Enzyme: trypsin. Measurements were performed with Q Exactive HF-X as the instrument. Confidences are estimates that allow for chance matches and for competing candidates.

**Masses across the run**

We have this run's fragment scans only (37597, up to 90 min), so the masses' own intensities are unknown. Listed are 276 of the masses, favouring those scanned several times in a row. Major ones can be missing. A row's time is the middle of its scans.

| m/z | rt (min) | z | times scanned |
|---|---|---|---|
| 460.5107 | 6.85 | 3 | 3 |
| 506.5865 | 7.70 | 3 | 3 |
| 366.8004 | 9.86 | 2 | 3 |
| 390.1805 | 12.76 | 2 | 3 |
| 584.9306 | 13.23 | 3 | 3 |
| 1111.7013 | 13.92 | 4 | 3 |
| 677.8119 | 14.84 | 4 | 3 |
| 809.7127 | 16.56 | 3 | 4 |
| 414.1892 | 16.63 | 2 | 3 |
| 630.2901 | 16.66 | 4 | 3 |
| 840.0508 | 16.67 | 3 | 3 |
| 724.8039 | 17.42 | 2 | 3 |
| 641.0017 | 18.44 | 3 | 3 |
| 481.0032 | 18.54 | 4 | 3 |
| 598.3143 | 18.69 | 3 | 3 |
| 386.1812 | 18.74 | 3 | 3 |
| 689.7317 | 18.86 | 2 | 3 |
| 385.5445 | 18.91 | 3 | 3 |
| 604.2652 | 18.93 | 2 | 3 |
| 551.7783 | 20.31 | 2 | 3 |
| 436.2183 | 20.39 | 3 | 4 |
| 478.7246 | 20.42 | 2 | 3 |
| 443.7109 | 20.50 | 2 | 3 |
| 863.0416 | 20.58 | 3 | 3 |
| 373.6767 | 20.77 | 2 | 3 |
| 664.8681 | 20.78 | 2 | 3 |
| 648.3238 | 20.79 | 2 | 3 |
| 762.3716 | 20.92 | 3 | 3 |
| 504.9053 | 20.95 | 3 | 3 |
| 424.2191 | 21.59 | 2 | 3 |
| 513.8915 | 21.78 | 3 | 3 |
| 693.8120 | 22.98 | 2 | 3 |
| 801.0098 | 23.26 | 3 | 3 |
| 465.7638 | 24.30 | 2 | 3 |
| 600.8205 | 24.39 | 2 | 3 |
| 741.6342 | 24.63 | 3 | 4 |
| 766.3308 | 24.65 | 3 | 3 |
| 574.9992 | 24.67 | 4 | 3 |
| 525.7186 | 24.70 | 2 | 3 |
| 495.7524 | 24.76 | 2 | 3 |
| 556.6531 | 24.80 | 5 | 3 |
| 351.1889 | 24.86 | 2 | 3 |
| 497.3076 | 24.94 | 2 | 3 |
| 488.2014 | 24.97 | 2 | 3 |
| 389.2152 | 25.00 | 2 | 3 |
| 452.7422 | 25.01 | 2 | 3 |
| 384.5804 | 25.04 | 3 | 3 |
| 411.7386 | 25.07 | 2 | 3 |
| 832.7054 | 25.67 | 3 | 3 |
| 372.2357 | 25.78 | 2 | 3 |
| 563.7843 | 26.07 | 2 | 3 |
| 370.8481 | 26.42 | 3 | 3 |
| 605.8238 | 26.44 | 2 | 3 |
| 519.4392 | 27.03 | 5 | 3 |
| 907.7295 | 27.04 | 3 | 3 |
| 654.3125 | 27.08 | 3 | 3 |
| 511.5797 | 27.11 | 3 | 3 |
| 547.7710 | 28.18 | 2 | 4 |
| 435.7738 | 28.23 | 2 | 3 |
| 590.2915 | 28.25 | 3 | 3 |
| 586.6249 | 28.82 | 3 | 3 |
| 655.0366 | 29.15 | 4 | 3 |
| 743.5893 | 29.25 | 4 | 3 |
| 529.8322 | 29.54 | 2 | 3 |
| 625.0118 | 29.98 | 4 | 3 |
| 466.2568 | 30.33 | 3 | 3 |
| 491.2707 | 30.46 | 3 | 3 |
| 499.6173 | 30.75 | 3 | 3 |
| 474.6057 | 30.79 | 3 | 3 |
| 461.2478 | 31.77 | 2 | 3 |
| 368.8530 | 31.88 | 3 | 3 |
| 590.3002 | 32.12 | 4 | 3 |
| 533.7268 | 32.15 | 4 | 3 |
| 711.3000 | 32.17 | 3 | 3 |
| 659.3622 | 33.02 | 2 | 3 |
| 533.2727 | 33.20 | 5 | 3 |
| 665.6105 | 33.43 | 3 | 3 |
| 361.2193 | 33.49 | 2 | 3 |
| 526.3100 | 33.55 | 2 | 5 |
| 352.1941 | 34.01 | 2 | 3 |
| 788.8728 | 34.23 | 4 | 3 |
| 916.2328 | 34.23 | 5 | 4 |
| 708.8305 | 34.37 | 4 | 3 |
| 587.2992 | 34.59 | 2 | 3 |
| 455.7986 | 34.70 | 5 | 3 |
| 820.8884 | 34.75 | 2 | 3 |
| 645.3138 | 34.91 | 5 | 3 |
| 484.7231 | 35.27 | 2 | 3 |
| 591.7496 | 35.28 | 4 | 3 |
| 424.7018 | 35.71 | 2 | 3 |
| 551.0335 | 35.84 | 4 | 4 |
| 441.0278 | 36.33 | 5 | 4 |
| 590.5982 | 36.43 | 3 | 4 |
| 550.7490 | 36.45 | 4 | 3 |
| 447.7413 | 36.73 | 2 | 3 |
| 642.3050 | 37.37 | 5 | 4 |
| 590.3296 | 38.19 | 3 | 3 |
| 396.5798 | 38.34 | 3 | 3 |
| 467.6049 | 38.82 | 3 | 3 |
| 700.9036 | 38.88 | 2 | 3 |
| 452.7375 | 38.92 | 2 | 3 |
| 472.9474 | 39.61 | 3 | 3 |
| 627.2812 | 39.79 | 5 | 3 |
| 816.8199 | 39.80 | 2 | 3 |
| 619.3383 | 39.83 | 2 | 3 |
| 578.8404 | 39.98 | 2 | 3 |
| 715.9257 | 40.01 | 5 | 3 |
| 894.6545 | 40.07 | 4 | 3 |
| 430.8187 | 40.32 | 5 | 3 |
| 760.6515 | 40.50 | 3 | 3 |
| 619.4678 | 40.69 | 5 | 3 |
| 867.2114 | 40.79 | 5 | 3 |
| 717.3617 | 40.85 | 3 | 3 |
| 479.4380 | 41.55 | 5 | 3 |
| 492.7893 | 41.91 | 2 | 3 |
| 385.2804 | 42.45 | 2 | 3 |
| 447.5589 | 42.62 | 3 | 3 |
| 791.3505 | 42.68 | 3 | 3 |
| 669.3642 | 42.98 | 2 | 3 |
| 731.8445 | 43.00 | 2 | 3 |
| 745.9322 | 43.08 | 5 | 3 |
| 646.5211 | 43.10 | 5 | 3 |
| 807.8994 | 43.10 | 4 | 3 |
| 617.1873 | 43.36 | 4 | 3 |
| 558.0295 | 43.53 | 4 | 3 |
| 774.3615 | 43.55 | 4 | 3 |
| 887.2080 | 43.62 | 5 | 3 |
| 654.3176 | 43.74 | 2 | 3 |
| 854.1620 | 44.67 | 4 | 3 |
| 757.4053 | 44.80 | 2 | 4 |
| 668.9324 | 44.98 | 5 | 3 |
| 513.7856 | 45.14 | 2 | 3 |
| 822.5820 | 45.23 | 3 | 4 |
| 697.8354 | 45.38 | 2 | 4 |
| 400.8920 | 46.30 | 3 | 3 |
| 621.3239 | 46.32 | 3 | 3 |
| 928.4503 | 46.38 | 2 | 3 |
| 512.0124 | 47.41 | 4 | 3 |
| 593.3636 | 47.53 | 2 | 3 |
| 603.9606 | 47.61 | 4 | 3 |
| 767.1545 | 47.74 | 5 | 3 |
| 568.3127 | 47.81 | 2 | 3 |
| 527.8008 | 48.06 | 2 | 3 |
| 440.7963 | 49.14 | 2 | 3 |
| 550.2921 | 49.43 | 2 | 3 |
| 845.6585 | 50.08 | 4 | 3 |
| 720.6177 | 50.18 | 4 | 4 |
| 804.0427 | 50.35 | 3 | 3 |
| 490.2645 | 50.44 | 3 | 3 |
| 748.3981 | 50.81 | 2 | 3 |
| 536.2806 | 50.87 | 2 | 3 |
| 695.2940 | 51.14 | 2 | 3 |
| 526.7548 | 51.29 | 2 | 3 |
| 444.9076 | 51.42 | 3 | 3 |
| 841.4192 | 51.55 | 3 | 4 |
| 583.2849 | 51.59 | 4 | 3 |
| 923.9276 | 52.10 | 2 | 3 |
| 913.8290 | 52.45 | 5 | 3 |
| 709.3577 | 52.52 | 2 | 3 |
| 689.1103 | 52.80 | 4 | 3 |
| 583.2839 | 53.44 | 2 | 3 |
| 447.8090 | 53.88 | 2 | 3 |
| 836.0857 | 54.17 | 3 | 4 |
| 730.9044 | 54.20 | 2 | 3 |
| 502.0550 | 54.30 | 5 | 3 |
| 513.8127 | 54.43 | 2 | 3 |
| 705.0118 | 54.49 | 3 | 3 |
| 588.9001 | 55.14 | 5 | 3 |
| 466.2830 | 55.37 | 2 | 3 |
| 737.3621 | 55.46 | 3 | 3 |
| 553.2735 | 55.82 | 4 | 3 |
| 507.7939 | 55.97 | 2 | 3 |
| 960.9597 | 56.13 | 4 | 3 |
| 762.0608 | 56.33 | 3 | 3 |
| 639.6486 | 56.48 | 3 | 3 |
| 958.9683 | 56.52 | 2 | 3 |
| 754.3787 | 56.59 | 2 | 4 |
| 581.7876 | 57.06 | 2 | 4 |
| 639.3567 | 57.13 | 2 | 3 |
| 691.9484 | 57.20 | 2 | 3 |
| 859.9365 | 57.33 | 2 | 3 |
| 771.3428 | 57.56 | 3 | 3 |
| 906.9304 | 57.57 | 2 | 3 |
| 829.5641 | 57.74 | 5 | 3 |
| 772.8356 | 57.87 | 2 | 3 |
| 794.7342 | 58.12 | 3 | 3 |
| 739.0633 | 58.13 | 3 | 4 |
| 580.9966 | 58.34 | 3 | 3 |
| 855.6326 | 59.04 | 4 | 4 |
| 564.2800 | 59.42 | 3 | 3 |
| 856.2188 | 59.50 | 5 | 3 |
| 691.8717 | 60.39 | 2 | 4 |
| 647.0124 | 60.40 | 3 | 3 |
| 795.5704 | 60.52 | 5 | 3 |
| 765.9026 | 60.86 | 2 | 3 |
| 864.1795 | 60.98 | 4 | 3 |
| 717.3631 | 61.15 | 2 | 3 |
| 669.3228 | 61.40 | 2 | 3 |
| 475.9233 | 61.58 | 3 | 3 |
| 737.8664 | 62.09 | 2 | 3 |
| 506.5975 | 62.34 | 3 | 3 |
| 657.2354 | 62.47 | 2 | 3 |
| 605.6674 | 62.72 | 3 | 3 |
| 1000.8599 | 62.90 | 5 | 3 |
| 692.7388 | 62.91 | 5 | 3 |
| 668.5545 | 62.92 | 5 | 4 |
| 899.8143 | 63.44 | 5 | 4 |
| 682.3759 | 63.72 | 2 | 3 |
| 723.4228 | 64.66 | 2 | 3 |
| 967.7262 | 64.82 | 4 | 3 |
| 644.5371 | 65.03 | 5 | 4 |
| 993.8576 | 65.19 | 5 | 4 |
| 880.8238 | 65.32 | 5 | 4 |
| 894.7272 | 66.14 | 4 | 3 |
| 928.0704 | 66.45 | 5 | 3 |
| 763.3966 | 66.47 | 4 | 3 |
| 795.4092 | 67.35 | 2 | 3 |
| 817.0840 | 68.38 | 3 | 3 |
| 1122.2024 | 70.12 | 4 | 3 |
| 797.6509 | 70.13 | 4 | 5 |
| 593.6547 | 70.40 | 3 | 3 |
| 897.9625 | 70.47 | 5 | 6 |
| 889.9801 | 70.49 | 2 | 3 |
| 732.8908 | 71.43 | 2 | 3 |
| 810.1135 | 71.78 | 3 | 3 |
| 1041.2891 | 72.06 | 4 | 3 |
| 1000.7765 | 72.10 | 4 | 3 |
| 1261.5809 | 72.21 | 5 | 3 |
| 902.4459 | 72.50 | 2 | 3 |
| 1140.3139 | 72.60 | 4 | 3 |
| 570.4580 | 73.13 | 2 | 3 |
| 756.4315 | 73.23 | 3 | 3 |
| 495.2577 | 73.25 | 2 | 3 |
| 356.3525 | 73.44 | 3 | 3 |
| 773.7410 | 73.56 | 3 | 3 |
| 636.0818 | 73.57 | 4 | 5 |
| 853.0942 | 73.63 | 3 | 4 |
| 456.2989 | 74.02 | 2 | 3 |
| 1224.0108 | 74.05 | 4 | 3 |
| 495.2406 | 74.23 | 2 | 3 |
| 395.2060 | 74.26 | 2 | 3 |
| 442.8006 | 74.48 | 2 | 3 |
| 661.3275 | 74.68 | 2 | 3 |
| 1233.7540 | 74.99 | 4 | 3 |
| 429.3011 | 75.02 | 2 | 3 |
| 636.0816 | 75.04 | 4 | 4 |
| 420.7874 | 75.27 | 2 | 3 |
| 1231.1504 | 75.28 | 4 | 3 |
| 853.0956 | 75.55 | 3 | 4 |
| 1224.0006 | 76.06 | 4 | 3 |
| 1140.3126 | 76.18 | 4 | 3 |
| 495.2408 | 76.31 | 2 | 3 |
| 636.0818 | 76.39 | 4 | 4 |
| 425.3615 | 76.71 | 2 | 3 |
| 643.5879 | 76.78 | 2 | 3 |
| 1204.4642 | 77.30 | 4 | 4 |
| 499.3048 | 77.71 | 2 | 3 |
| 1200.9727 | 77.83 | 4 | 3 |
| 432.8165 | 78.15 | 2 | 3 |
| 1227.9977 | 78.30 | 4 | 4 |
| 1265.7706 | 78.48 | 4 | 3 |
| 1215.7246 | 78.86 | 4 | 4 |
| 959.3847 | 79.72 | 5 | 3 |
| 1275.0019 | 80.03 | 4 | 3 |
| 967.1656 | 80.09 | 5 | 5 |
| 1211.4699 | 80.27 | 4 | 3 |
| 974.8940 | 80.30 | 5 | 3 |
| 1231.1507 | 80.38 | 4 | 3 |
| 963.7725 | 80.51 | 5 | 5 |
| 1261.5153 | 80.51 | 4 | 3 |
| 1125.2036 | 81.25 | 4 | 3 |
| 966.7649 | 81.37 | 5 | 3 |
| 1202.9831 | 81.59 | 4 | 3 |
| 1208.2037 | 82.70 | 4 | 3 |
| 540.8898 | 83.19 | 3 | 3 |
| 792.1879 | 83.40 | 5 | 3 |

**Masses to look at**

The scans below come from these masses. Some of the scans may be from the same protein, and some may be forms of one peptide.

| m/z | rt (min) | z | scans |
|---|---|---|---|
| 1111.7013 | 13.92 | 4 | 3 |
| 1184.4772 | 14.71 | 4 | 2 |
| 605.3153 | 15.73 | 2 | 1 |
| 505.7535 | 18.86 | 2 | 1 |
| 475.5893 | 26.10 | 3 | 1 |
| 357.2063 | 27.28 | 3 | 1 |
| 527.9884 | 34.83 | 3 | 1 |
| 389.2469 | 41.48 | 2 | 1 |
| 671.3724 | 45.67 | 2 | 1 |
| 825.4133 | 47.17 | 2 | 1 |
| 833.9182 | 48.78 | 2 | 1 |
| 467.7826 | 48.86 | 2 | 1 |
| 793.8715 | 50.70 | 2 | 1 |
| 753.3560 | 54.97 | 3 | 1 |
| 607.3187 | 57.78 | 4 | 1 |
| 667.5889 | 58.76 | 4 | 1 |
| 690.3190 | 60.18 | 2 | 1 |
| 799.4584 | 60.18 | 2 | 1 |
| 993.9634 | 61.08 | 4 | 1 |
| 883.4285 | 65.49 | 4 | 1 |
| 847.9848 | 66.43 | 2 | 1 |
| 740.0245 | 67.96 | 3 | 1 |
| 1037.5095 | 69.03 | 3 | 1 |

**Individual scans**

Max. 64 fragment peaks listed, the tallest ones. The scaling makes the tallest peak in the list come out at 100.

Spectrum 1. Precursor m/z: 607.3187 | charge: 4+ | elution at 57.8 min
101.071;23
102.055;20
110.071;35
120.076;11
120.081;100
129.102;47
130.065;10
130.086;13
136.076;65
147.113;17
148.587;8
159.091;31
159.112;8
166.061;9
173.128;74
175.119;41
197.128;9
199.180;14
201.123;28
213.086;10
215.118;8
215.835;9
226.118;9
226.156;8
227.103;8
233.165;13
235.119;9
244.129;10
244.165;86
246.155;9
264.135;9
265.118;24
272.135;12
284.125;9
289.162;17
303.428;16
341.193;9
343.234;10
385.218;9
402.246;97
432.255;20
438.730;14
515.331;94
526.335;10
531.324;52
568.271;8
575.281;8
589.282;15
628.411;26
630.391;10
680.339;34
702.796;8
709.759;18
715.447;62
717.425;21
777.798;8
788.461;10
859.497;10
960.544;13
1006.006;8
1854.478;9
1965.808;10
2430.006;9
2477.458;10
Top candidate: HQATLELTESGVEATAASVVSVAR
Certainty: 90%
Fragment ions: y1 175.119 | y2 246.155 | y4 432.255 | y5 531.324 | y6 630.391 | y7 717.425 | y8 788.461 | y9 859.497 | y10 960.544 | b6 680.339 | b8-H2O++ 438.730 | b11-H2O++ 575.281 | Imm-Q 101.071 | Imm-E 102.055 | Imm-H 110.071

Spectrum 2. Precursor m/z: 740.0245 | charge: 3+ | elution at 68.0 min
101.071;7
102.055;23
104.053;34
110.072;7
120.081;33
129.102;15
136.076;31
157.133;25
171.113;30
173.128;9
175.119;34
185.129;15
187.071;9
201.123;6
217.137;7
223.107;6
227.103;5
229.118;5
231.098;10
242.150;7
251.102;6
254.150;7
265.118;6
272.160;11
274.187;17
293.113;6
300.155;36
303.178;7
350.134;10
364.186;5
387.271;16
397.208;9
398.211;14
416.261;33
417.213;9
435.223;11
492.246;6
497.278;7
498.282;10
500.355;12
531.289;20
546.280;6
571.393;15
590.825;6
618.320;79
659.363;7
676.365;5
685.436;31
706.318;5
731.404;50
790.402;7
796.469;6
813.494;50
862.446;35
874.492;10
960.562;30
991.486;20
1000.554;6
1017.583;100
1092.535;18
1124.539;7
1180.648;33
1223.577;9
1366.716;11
Top candidate: ALSYLQSTMMTEMLSDLQR
Certainty: 99%
Fragment ions: y1 175.119 | y2 303.178 | y3 416.261 | y4 531.289 | y5 618.320 | y6 731.404 | y7 862.446 | y8 991.486 | y9 1092.535 | y10 1223.577 | b2 185.129 | b3 272.160 | b4 435.223 | b6 676.365 | b3-H2O 254.150 | b4-H2O 417.213 | a2 157.133 | internal-LS-CO 173.128 | internal-LS 201.123 | internal-SY-CO 223.107 | internal-DL 229.118 | internal-TE 231.098 | internal-LQ 242.150 | internal-SY 251.102 | internal-LSY 364.186 | internal-SYLQ 492.246 | Imm-Q 101.071 | Imm-E 102.055 | Imm-M 104.053 | Imm-Y 136.076
Likely co-fragmented peptide: LGEYGFQNALIVR/2 at m/z 740.40, with b2 171.113 | y2 274.187 | b3 300.155 | y3 387.271 | y4 500.355 | y5 571.393 | y6 685.436 | y7 813.494 | y8 960.562 | y9 1017.583 | y10 1180.648 | y12 1366.716

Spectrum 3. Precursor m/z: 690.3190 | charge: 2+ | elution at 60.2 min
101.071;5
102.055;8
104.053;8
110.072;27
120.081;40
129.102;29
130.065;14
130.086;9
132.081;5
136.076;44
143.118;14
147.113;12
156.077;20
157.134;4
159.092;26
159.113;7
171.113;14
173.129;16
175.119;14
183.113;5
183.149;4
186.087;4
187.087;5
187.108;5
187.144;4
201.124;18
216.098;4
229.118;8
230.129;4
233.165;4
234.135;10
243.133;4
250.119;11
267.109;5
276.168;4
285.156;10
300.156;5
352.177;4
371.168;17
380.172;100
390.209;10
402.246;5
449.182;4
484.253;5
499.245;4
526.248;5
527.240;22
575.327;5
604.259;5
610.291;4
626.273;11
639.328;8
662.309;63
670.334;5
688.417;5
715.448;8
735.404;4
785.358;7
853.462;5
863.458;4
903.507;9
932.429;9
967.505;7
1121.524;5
Top candidate: VANYFDWISQH
Certainty: 98%
Fragment ions: y1 156.077 | y3 371.168 | y4 484.253 | y5 670.334 | y6 785.358 | y7 932.429 | b2 171.113 | b3 285.156 | y2-NH3 267.109 | a2 143.118 | internal-FDW 449.182 | Imm-Q 101.071 | Imm-H 110.072 | Imm-F 120.081 | Imm-Y 136.076 | Imm-W 159.092

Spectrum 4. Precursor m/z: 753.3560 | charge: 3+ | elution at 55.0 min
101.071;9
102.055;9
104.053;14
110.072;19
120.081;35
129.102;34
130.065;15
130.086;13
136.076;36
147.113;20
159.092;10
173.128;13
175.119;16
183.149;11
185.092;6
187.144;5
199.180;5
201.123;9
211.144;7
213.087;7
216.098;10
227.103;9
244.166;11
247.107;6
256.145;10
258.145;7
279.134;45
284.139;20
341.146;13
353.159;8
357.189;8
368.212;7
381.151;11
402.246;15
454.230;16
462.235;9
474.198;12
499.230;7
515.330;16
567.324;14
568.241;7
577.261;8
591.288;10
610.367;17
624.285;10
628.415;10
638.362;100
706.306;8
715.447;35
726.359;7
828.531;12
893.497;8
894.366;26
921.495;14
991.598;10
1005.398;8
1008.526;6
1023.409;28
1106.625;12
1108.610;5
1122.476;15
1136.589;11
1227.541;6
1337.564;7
Top candidate: RAEPLAPWSQVEGMEDWEK
Certainty: 99%
Fragment ions: y1 147.113 | y3 462.235 | y4 577.261 | y5 706.306 | y7 894.366 | y8 1023.409 | y9 1122.476 | y11 1337.564 | b3 357.189 | b5 567.324 | b6 638.362 | b7++ 368.212 | b8 921.495 | b9 1008.526 | b10 1136.589 | y1-H2O 129.102 | y1-NH3 130.086 | y2-H2O 258.145 | y8-H2O 1005.398 | a6 610.367 | a8 893.497 | internal-PWSQ 499.230 | Imm-Q 101.071 | Imm-E 102.055 | Imm-M 104.053 | Imm-W 159.092

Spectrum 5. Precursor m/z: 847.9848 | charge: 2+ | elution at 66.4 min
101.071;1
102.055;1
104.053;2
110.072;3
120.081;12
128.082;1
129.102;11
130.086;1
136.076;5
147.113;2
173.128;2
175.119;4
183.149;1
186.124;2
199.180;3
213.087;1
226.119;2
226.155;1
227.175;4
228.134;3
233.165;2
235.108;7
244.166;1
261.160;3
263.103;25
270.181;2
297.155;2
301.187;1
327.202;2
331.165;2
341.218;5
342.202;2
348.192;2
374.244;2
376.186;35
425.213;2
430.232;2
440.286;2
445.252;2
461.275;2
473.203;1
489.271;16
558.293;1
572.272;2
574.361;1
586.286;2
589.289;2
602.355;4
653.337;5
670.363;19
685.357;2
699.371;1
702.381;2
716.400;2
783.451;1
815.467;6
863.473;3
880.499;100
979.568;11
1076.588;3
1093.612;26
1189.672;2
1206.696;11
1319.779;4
Top candidate: DFILLNVPIPQAQAR
Certainty: 99%
Fragment ions: y1 175.119 | y4 445.252 | y6 670.363 | y7 783.451 | y8 880.499 | y9 979.568 | y10 1093.612 | y11 1206.696 | y12 1319.779 | b2 263.103 | b3 376.186 | b4 489.271 | b5 602.355 | b6 716.400 | b7 815.467 | y6-NH3 653.337 | y8-NH3 863.473 | y10-NH3 1076.588 | y11-NH3 1189.672 | b6-NH3 699.371 | a2 235.108 | a3 348.192 | a4 461.275 | a5 574.361 | internal-IL-CO 199.180 | internal-PQ 226.119 | internal-IL 227.175 | internal-LN 228.134 | internal-FI-CO 233.165 | internal-FI 261.160 | internal-PQA 297.155 | internal-LNV 327.202 | internal-LLN 341.218 | internal-FIL 374.244 | internal-PQAQ 425.213 | internal-LLNV 440.286 | Imm-Q 101.071 | Imm-F 120.081

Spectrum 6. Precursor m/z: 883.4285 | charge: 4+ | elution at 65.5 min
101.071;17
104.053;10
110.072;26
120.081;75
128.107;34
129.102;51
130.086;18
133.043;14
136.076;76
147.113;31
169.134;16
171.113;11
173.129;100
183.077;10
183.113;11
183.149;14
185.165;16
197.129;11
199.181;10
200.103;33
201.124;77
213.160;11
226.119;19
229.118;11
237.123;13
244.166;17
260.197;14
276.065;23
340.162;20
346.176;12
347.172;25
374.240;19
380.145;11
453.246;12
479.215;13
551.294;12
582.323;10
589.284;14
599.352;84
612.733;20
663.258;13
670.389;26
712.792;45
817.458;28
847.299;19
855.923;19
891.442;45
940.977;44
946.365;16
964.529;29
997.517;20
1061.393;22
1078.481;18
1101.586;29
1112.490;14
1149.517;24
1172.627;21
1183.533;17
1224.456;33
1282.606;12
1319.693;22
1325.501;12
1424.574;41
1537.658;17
Top candidate: VTYDVNRDDAC[Carbamidomethyl]DLLVANNYFAHFFAPQNLK
Certainty: 99%
Fragment ions: y1 147.113 | y2 260.197 | y3 374.240 | y5 599.352 | y6 670.389 | y7 817.458 | y8 964.529 | y9 1101.586 | y9++ 551.294 | y10 1172.627 | y11 1319.693 | y14++ 855.923 | y15++ 891.442 | y16++ 940.977 | y17++ 997.517 | b2 201.124 | b4 479.215 | b9 1078.481 | b10 1149.517 | b12 1424.574 | b12++ 712.792 | b13 1537.658 | y1-H2O 129.102 | y1-NH3 130.086 | y5-NH3 582.323 | b2-H2O 183.113 | b3-H2O 346.176 | a2 173.129 | internal-VA 171.113 | internal-LV-CO 185.165 | internal-LV 213.160 | internal-PQ 226.119 | internal-DL 229.118 | internal-C[Carbamidomethyl]D 276.065 | internal-PQN 340.162 | internal-TYD 380.145 | internal-PQNL 453.246 | Imm-Q 101.071 | Imm-H 110.072 | Imm-F 120.081 | Imm-C(cam) 133.043 | Imm-Y 136.076

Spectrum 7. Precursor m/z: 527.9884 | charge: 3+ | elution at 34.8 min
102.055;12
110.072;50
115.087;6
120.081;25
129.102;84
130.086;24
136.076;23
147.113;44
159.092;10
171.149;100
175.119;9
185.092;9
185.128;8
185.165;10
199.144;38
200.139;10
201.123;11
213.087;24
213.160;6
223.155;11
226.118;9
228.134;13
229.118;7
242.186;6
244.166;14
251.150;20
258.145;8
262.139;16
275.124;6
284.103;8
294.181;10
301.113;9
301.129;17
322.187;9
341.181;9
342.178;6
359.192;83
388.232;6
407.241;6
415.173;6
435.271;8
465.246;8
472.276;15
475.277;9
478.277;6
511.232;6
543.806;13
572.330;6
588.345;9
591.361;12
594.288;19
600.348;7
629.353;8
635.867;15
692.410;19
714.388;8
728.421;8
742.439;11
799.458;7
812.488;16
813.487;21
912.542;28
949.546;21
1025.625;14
Top candidate: VVIALHHGLAVLPDK
Certainty: 99%
Fragment ions: y1 147.113 | y2 262.139 | y3 359.192 | y4 472.276 | y8 812.488 | y9 949.546 | y9++ 475.277 | y10++ 543.806 | y11++ 600.348 | y12++ 635.867 | y13++ 692.410 | b2 199.144 | y1-H2O 129.102 | y1-NH3 130.086 | y3-H2O 341.181 | a2 171.149 | internal-PD-CO 185.092 | internal-IA 185.128 | internal-VI-CO 185.165 | internal-PD 213.087 | internal-VI 213.160 | internal-LH-CO 223.155 | internal-LH 251.150 | internal-HH 275.124 | internal-ALH 322.187 | internal-IALH 435.271 | Imm-H 110.072

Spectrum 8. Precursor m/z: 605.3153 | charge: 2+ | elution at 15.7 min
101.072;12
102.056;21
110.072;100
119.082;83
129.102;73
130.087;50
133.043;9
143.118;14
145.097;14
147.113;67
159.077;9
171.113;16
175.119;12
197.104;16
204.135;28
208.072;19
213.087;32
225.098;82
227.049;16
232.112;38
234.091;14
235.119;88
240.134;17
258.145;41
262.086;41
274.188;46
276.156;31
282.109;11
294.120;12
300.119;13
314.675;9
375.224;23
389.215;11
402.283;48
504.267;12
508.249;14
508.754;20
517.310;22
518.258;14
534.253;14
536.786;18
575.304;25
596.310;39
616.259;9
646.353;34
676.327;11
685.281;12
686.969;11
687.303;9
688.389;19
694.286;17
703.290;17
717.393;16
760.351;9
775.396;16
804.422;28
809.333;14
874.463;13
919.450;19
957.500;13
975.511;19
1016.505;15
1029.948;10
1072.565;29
Top candidate: HPTVLQNTDGK
Certainty: 99%
Fragment ions: y1 147.113 | y2 204.135 | y5 534.253 | y7 775.396 | y8 874.463 | y9 975.511 | y10 1072.565 | y10++ 536.786 | b2 235.119 | y1-H2O 129.102 | y1-NH3 130.087 | y9-H2O 957.500 | prec-H2O++ 596.310 | Imm-Q 101.072 | Imm-H 110.072

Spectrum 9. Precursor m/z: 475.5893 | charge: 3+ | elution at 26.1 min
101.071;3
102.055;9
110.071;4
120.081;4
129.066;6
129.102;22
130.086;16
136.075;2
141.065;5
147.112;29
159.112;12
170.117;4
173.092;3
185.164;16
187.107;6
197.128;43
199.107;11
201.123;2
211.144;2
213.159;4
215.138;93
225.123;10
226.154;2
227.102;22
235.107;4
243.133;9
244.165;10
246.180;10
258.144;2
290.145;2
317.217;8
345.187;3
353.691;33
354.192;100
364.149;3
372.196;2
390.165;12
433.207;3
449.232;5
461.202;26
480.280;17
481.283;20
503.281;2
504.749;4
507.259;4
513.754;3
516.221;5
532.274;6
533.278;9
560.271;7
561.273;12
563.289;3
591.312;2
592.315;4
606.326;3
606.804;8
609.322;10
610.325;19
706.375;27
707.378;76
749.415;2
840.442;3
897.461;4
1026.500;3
Top candidate: VLSVEGPHVTC[Carbamidomethyl]VK
Certainty: 90%
Fragment ions: y1 147.112 | y2 246.180 | y4 507.259 | y5 606.326 | y6++ 372.196 | y7 840.442 | y8 897.461 | y8++ 449.232 | y9 1026.500 | y9++ 513.754 | y10++ 563.289 | y11++ 606.804 | b2 213.159 | y1-H2O 129.102 | y1-NH3 130.086 | y9-H2O++ 504.749 | a2 185.164 | Imm-E 102.055 | Imm-H 110.071

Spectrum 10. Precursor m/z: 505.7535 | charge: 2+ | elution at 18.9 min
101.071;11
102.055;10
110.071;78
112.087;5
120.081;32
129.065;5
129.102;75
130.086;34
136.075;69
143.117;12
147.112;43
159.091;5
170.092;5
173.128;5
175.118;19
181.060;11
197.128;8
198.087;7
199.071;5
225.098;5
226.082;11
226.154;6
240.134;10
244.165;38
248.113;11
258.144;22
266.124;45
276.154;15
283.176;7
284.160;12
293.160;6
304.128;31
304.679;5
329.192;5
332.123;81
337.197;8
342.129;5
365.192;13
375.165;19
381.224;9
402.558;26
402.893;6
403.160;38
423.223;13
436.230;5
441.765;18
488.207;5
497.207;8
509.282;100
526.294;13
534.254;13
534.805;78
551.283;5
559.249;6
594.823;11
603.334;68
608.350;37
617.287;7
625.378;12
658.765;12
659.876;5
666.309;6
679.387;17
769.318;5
Top candidate: [Gln->pyro-Glu]-QGYAVGAHPK
Certainty: 99%
Fragment ions: y1 147.112 | y2 244.165 | y3 381.224 | y5 509.282 | y6 608.350 | y6++ 304.679 | y7 679.387 | b3 332.123 | b4 403.160 | b6 559.249 | y1-H2O 129.102 | y1-NH3 130.086 | y2-H2O 226.154 | a3 304.128 | a4 375.165 | internal-GA 129.065 | internal-GAH 266.124 | internal-VGAH 365.192 | Imm-Q 101.071 | Imm-H 110.071 | Imm-Y 136.075

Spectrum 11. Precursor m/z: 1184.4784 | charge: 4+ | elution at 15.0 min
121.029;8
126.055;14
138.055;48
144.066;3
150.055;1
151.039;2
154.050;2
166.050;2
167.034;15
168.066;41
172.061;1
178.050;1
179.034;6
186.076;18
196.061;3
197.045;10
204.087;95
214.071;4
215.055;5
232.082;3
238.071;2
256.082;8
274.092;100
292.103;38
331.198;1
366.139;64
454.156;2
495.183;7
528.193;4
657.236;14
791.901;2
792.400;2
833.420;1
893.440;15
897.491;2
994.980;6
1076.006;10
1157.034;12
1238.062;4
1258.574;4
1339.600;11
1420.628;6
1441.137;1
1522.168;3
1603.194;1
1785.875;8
Top candidate: unassigned

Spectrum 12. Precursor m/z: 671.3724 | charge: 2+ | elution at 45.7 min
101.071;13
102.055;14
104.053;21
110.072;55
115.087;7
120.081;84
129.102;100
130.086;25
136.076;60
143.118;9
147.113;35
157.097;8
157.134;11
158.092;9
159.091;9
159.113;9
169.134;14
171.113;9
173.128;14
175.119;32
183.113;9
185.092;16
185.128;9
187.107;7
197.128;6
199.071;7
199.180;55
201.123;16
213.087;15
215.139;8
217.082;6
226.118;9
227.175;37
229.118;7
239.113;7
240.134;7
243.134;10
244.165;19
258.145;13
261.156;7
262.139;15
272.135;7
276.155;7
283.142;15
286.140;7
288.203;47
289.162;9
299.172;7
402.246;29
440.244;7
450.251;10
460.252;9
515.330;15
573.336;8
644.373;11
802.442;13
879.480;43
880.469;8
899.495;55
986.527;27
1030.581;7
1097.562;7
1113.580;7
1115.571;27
Top candidate: LLESPSAALGDIR
Certainty: 99%
Fragment ions: y1 175.119 | y2 288.203 | y4 460.252 | y5 573.336 | y6 644.373 | y8 802.442 | y9 899.495 | y9++ 450.251 | y10 986.527 | y11 1115.571 | b2 227.175 | y1-NH3 158.092 | y11-H2O 1097.562 | a2 199.180 | internal-LGD 286.140 | Imm-E 102.055

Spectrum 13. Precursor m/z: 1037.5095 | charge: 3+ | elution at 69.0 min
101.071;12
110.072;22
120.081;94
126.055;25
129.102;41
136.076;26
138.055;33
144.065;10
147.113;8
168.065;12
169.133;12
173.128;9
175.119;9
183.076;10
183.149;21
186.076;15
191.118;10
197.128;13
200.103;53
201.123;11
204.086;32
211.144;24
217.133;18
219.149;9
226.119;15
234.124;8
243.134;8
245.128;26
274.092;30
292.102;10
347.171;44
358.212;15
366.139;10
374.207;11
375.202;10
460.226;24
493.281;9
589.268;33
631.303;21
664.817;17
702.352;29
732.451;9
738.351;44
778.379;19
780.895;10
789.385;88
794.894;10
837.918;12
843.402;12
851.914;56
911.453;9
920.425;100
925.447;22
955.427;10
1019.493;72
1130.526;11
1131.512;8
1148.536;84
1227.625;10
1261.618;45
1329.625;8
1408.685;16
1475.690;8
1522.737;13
Top candidate: FPLYNLGFGHDVDLNFLEVMSLENNGR
Certainty: 99%
Fragment ions: y1 175.119 | y4 460.226 | y5 589.268 | y6 702.352 | y7 789.385 | y8 920.425 | y9 1019.493 | y10 1148.536 | y12 1408.685 | y13 1522.737 | b2 245.128 | b3 358.212 | b11++ 631.303 | b13 1475.690 | b13++ 738.351 | b14++ 794.894 | b15++ 851.914 | b16++ 925.447 | y10-H2O 1130.526 | y10-NH3 1131.512 | b15-NH3++ 843.402 | a2 217.133 | internal-SL-CO 173.128 | internal-PL-CO 183.149 | internal-SL 201.123 | internal-PL 211.144 | internal-LE 243.134 | internal-PLY 374.207 | internal-LNF 375.202 | Imm-H 110.072 | Imm-F 120.081 | Imm-Y 136.076

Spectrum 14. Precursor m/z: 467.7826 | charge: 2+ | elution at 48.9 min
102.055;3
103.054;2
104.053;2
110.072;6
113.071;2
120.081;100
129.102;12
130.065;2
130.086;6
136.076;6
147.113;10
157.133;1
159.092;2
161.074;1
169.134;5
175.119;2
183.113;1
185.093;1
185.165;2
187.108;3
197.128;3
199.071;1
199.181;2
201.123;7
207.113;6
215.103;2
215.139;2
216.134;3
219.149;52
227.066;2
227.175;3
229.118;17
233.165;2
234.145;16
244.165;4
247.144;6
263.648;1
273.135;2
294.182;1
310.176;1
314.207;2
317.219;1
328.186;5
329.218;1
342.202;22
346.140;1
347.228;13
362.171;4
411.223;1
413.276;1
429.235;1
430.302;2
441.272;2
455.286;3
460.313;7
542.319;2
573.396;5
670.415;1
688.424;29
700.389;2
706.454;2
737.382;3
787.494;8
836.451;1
Top candidate: FVDLLLSK
Certainty: 99%
Fragment ions: y1 147.113 | y2 234.145 | y3 347.228 | y4 460.313 | y5 573.396 | y6 688.424 | y7 787.494 | b2 247.144 | b3 362.171 | y1-H2O 129.102 | y1-NH3 130.086 | y2-H2O 216.134 | y3-H2O 329.218 | y6-H2O 670.415 | a2 219.149 | internal-LS-H2O 183.113 | internal-VD-CO 187.108 | internal-LL-CO 199.181 | internal-LS 201.123 | internal-VD 215.103 | internal-LL 227.175 | internal-DL 229.118 | internal-LLS 314.207 | internal-VDL 328.186 | internal-DLL 342.202 | internal-VDLL 441.272 | internal-DLLL 455.286 | Imm-F 120.081

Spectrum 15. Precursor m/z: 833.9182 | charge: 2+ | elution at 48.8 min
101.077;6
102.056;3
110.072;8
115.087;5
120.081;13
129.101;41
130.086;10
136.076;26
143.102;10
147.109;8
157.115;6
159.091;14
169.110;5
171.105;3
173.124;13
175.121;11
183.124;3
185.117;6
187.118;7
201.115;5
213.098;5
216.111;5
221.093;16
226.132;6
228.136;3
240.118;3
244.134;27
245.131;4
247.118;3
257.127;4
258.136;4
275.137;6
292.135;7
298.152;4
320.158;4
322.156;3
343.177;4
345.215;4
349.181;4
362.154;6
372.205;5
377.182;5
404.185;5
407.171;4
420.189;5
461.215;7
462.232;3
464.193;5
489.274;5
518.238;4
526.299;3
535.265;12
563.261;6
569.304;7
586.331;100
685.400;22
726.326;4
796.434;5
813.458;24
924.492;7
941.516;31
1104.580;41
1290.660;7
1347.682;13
Top candidate: YGVGWYQQVPGSGLR
Certainty: 99%
Fragment ions: y1 175.121 | y5 489.274 | y6 586.331 | y7 685.400 | y8 813.458 | y9 941.516 | y10 1104.580 | y11 1290.660 | y12 1347.682 | b2 221.093 | b3 320.158 | b4 377.182 | b5 563.261 | b6 726.326 | y6-NH3 569.304 | y8-NH3 796.434 | y9-NH3 924.492 | a5 535.265 | internal-QV 228.136 | internal-VGW 343.177 | internal-GWY 407.171 | internal-YQQ 420.189 | Imm-Y 136.076 | Imm-W 159.091

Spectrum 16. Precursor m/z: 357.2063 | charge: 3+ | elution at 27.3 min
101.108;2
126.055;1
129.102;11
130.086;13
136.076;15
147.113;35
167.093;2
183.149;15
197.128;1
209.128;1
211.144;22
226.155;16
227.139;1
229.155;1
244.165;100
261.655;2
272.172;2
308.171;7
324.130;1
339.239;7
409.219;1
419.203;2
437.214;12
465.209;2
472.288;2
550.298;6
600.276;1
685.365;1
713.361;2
Top candidate: [Carbamidomethyl]-IHELYLPK
Certainty: 50%
Other candidates: IH[Carbamidomethyl]ELYLPK (25%); other (25%)
The doubt is over which residue is modified.
Fragment ions, taking the likeliest candidate: y1 147.113 | y2 244.165 | b2 308.171 | b3 437.214 | b4 550.298 | b5 713.361 | y1-H2O 129.102 | y1-NH3 130.086 | y2-H2O 226.155 | y2-NH3 227.139 | y3-H2O 339.239 | b3-H2O 419.203 | a3 409.219 | a5 685.365 | internal-LP-CO 183.149 | internal-LP 211.144 | Imm-K 101.108 | Imm-Y 136.076

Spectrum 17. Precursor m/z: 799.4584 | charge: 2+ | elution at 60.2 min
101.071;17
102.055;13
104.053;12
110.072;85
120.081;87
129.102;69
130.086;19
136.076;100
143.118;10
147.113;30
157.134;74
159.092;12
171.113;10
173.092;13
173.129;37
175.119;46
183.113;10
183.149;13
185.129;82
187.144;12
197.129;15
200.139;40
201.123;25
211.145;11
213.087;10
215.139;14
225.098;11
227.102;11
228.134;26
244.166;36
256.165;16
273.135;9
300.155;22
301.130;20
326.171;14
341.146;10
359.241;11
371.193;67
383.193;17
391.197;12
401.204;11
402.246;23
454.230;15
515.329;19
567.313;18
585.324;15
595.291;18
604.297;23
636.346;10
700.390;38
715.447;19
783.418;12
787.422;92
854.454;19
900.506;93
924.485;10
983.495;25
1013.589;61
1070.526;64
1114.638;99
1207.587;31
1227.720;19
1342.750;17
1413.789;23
Top candidate: AIADITLLSGFHALR
Certainty: 99%
Fragment ions: y1 175.119 | y3 359.241 | y6 700.390 | y7 787.422 | y8 900.506 | y9 1013.589 | y10 1114.638 | y11 1227.720 | y12 1342.750 | y13 1413.789 | b2 185.129 | b3 256.165 | b4 371.193 | b6 585.324 | b6-H2O 567.313 | a2 157.134 | internal-LS-CO 173.129 | internal-LS-H2O 183.113 | internal-IT-CO 187.144 | internal-IT-H2O 197.129 | internal-LS 201.123 | internal-IT 215.139 | internal-IAD 300.155 | internal-ADIT 401.204 | Imm-H 110.072 | Imm-F 120.081

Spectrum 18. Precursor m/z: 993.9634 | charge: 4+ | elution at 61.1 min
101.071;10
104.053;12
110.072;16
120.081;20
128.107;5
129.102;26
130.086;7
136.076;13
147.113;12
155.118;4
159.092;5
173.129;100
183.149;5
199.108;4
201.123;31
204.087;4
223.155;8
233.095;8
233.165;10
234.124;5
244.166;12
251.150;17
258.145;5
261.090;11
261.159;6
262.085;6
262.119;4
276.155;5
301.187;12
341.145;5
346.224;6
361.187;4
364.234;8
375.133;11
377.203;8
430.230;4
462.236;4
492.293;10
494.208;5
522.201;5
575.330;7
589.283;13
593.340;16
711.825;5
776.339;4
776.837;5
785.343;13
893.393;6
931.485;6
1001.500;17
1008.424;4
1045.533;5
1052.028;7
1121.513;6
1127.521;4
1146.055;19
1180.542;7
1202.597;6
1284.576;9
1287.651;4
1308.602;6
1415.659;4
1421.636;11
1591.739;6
Top candidate: HLIQTPSGC[Carbamidomethyl]GEQNM[Oxidation]IGMTPTVIAVHYLDSTDQWEK
Certainty: 99%
Fragment ions: y1 147.113 | y2 276.155 | y3 462.236 | y7 893.393 | y8 1008.424 | y9 1121.513 | y10 1284.576 | y11 1421.636 | y13 1591.739 | y17++ 1001.500 | y18++ 1052.028 | y20++ 1146.055 | y21++ 1202.597 | y30+++ 1127.521 | b2 251.150 | b3 364.234 | b4 492.293 | b5 593.340 | b11 1180.542 | b12 1308.602 | b13++ 711.825 | b14++ 785.343 | y1-H2O 129.102 | y1-NH3 130.086 | y2-H2O 258.145 | b3-H2O 346.224 | b5-H2O 575.330 | b14-H2O++ 776.339 | b14-NH3++ 776.837 | a2 223.155 | internal-TV-CO 173.129 | internal-TP 199.108 | internal-TV 201.123 | internal-MT 233.095 | internal-NM[Oxidation] 262.085 | Imm-Q 101.071 | Imm-M 104.053 | Imm-H 110.072 | Imm-Y 136.076 | Imm-W 159.092

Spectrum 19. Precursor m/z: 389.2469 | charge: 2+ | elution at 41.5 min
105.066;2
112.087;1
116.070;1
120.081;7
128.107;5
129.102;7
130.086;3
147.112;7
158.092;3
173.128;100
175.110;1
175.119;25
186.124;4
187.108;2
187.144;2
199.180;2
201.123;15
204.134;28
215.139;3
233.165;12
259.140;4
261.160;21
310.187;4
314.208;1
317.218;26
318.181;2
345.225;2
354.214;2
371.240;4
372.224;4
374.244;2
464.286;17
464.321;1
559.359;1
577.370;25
Top candidate: SIIFLGK
Certainty: 90%
Other candidates: SILFLGK (5%)
I/L variants: identical fragment masses.
Fragment ions, taking the likeliest candidate: y1 147.112 | y2 204.134 | y3 317.218 | y4 464.286 | y5 577.370 | b2 201.123 | b3 314.208 | y1-H2O 129.102 | y1-NH3 130.086 | y2-H2O 186.124 | y2-NH3 187.108 | a2 173.128 | internal-IF-CO 233.165 | internal-IF 261.160 | internal-FLG 318.181 | internal-IIF 374.244 | Imm-F 120.081

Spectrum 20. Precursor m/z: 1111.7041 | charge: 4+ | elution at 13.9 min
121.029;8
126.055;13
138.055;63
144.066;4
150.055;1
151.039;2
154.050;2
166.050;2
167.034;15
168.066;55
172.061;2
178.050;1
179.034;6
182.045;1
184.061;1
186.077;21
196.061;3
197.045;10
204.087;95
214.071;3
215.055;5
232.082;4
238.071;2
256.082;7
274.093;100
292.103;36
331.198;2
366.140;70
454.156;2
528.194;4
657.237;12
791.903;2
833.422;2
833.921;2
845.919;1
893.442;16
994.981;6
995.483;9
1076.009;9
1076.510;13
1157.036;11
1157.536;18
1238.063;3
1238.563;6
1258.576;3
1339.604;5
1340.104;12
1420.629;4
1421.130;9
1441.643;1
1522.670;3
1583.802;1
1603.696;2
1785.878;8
Top candidate: not identified

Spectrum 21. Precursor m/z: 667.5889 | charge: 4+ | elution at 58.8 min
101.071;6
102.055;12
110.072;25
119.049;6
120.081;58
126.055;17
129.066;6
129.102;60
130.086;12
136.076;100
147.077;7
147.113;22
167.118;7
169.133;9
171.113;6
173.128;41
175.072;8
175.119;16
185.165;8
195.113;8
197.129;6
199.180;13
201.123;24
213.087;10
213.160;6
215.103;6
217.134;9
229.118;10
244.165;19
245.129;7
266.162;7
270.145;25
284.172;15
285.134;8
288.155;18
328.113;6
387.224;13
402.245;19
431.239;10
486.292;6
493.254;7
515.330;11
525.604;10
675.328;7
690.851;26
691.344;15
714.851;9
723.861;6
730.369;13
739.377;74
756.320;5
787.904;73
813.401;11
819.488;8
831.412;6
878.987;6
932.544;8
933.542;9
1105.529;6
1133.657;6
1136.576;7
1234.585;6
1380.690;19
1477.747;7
Top candidate: SSLVVDETYVPPPFSDDKFIFHK
Certainty: 99%
Fragment ions: y1 147.113 | y2 284.172 | y3 431.239 | y6 819.488 | y9 1136.576 | y11 1380.690 | y11++ 690.851 | y12 1477.747 | y12++ 739.377 | y12+++ 493.254 | y13++ 787.904 | y13+++ 525.604 | b2 175.072 | b3 288.155 | b4 387.224 | b5 486.292 | b7 730.369 | b8 831.412 | y1-H2O 129.102 | y1-NH3 130.086 | y2-H2O 266.162 | b3-H2O 270.145 | b8-H2O 813.401 | a2 147.077 | internal-PP-CO 167.118 | internal-VP-CO 169.133 | internal-SL-CO 173.128 | internal-LV-CO 185.165 | internal-PP 195.113 | internal-VP 197.129 | internal-SL 201.123 | internal-LV 213.160 | internal-VD 215.103 | internal-PF-CO 217.134 | internal-PF 245.129 | internal-FH 285.134 | Imm-E 102.055 | Imm-H 110.072 | Imm-F 120.081 | Imm-Y 136.076

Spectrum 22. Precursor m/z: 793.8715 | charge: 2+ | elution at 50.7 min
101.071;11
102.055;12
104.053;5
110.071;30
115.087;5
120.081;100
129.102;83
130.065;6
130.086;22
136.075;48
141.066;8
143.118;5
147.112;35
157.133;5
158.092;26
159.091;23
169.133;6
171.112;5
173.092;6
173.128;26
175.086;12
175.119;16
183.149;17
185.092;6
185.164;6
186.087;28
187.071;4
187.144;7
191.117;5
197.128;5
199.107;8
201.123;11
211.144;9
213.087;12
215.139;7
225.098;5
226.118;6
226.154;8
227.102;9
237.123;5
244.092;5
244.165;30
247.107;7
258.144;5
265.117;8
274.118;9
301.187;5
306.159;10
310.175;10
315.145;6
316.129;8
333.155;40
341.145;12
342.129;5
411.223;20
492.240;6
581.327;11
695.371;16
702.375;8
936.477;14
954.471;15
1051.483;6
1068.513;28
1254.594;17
Top candidate: NAFWNC[Carbamidomethyl]VNGITYK
Certainty: 99%
Fragment ions: y1 147.112 | y2 310.175 | y3 411.223 | y5 581.327 | y6 695.371 | y8 954.471 | y9 1068.513 | y10 1254.594 | b2 186.087 | b3 333.155 | y1-H2O 129.102 | y1-NH3 130.086 | y9-NH3 1051.483 | b3-H2O 315.145 | b3-NH3 316.129 | a2 158.092 | internal-GI-CO 143.118 | internal-GI 171.112 | internal-IT-CO 187.144 | internal-IT-H2O 197.128 | internal-IT 215.139 | internal-TY-CO 237.123 | internal-TY-H2O 247.107 | internal-TY 265.117 | Imm-F 120.081 | Imm-Y 136.075 | Imm-W 159.091

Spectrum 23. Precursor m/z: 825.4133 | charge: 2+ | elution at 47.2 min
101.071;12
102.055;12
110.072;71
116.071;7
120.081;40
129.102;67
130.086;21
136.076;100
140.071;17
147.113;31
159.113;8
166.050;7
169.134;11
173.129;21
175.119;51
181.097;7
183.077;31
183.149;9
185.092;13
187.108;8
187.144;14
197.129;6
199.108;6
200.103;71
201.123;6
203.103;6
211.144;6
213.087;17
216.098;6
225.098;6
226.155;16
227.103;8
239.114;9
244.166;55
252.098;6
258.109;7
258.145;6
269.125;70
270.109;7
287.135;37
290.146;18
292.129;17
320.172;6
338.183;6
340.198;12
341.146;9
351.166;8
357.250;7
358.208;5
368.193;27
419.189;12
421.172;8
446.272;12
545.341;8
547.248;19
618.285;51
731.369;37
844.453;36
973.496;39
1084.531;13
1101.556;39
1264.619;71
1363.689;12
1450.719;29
Top candidate: AQSVYQELLAQEDR
Certainty: 99%
Fragment ions: y1 175.119 | y2 290.146 | y3 419.189 | y4 547.248 | y5 618.285 | y6 731.369 | y7 844.453 | y8 973.496 | y9 1101.556 | y10 1264.619 | y11 1363.689 | y12 1450.719 | b2 200.103 | b3 287.135 | y9-NH3 1084.531 | b2-NH3 183.077 | b3-H2O 269.125 | b3-NH3 270.109 | b4-H2O 368.193 | internal-SV-CO 159.113 | internal-SV 187.108 | internal-QS 216.098 | internal-QE 258.109 | internal-YQ 292.129 | internal-YQE 421.172 | Imm-Q 101.071 | Imm-E 102.055 | Imm-Y 136.076

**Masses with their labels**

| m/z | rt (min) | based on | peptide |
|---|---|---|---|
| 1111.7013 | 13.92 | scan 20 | unknown |
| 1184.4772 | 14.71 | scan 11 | unknown |
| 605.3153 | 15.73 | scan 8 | HPTVLQNTDGK |
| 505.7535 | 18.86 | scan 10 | [Gln->pyro-Glu]-QGYAVGAHPK |
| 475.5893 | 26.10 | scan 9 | VLSVEGPHVTC[Carbamidomethyl]VK |
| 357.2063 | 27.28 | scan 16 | [Carbamidomethyl]-IHELYLPK (uncertain) |
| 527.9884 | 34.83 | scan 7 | VVIALHHGLAVLPDK |
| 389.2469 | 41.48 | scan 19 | SIIFLGK |
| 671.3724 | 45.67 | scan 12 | LLESPSAALGDIR |
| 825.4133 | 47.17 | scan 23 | AQSVYQELLAQEDR |
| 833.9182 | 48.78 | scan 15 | YGVGWYQQVPGSGLR |
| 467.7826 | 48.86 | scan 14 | FVDLLLSK |
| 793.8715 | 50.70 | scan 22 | NAFWNC[Carbamidomethyl]VNGITYK |
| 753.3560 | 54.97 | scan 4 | RAEPLAPWSQVEGMEDWEK |
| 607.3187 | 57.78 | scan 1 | HQATLELTESGVEATAASVVSVAR |
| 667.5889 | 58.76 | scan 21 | SSLVVDETYVPPPFSDDKFIFHK |
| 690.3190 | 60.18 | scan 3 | VANYFDWISQH |
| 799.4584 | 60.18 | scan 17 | AIADITLLSGFHALR |
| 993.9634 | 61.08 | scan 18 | HLIQTPSGC[Carbamidomethyl]GEQNM[Oxidation]IGMTPTVIAVHYLDSTDQWEK |
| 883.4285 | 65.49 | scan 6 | VTYDVNRDDAC[Carbamidomethyl]DLLVANNYFAHFFAPQNLK |
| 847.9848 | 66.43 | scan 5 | DFILLNVPIPQAQAR |
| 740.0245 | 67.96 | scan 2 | ALSYLQSTMMTEMLSDLQR |
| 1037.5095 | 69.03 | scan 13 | FPLYNLGFGHDVDLNFLEVMSLENNGR |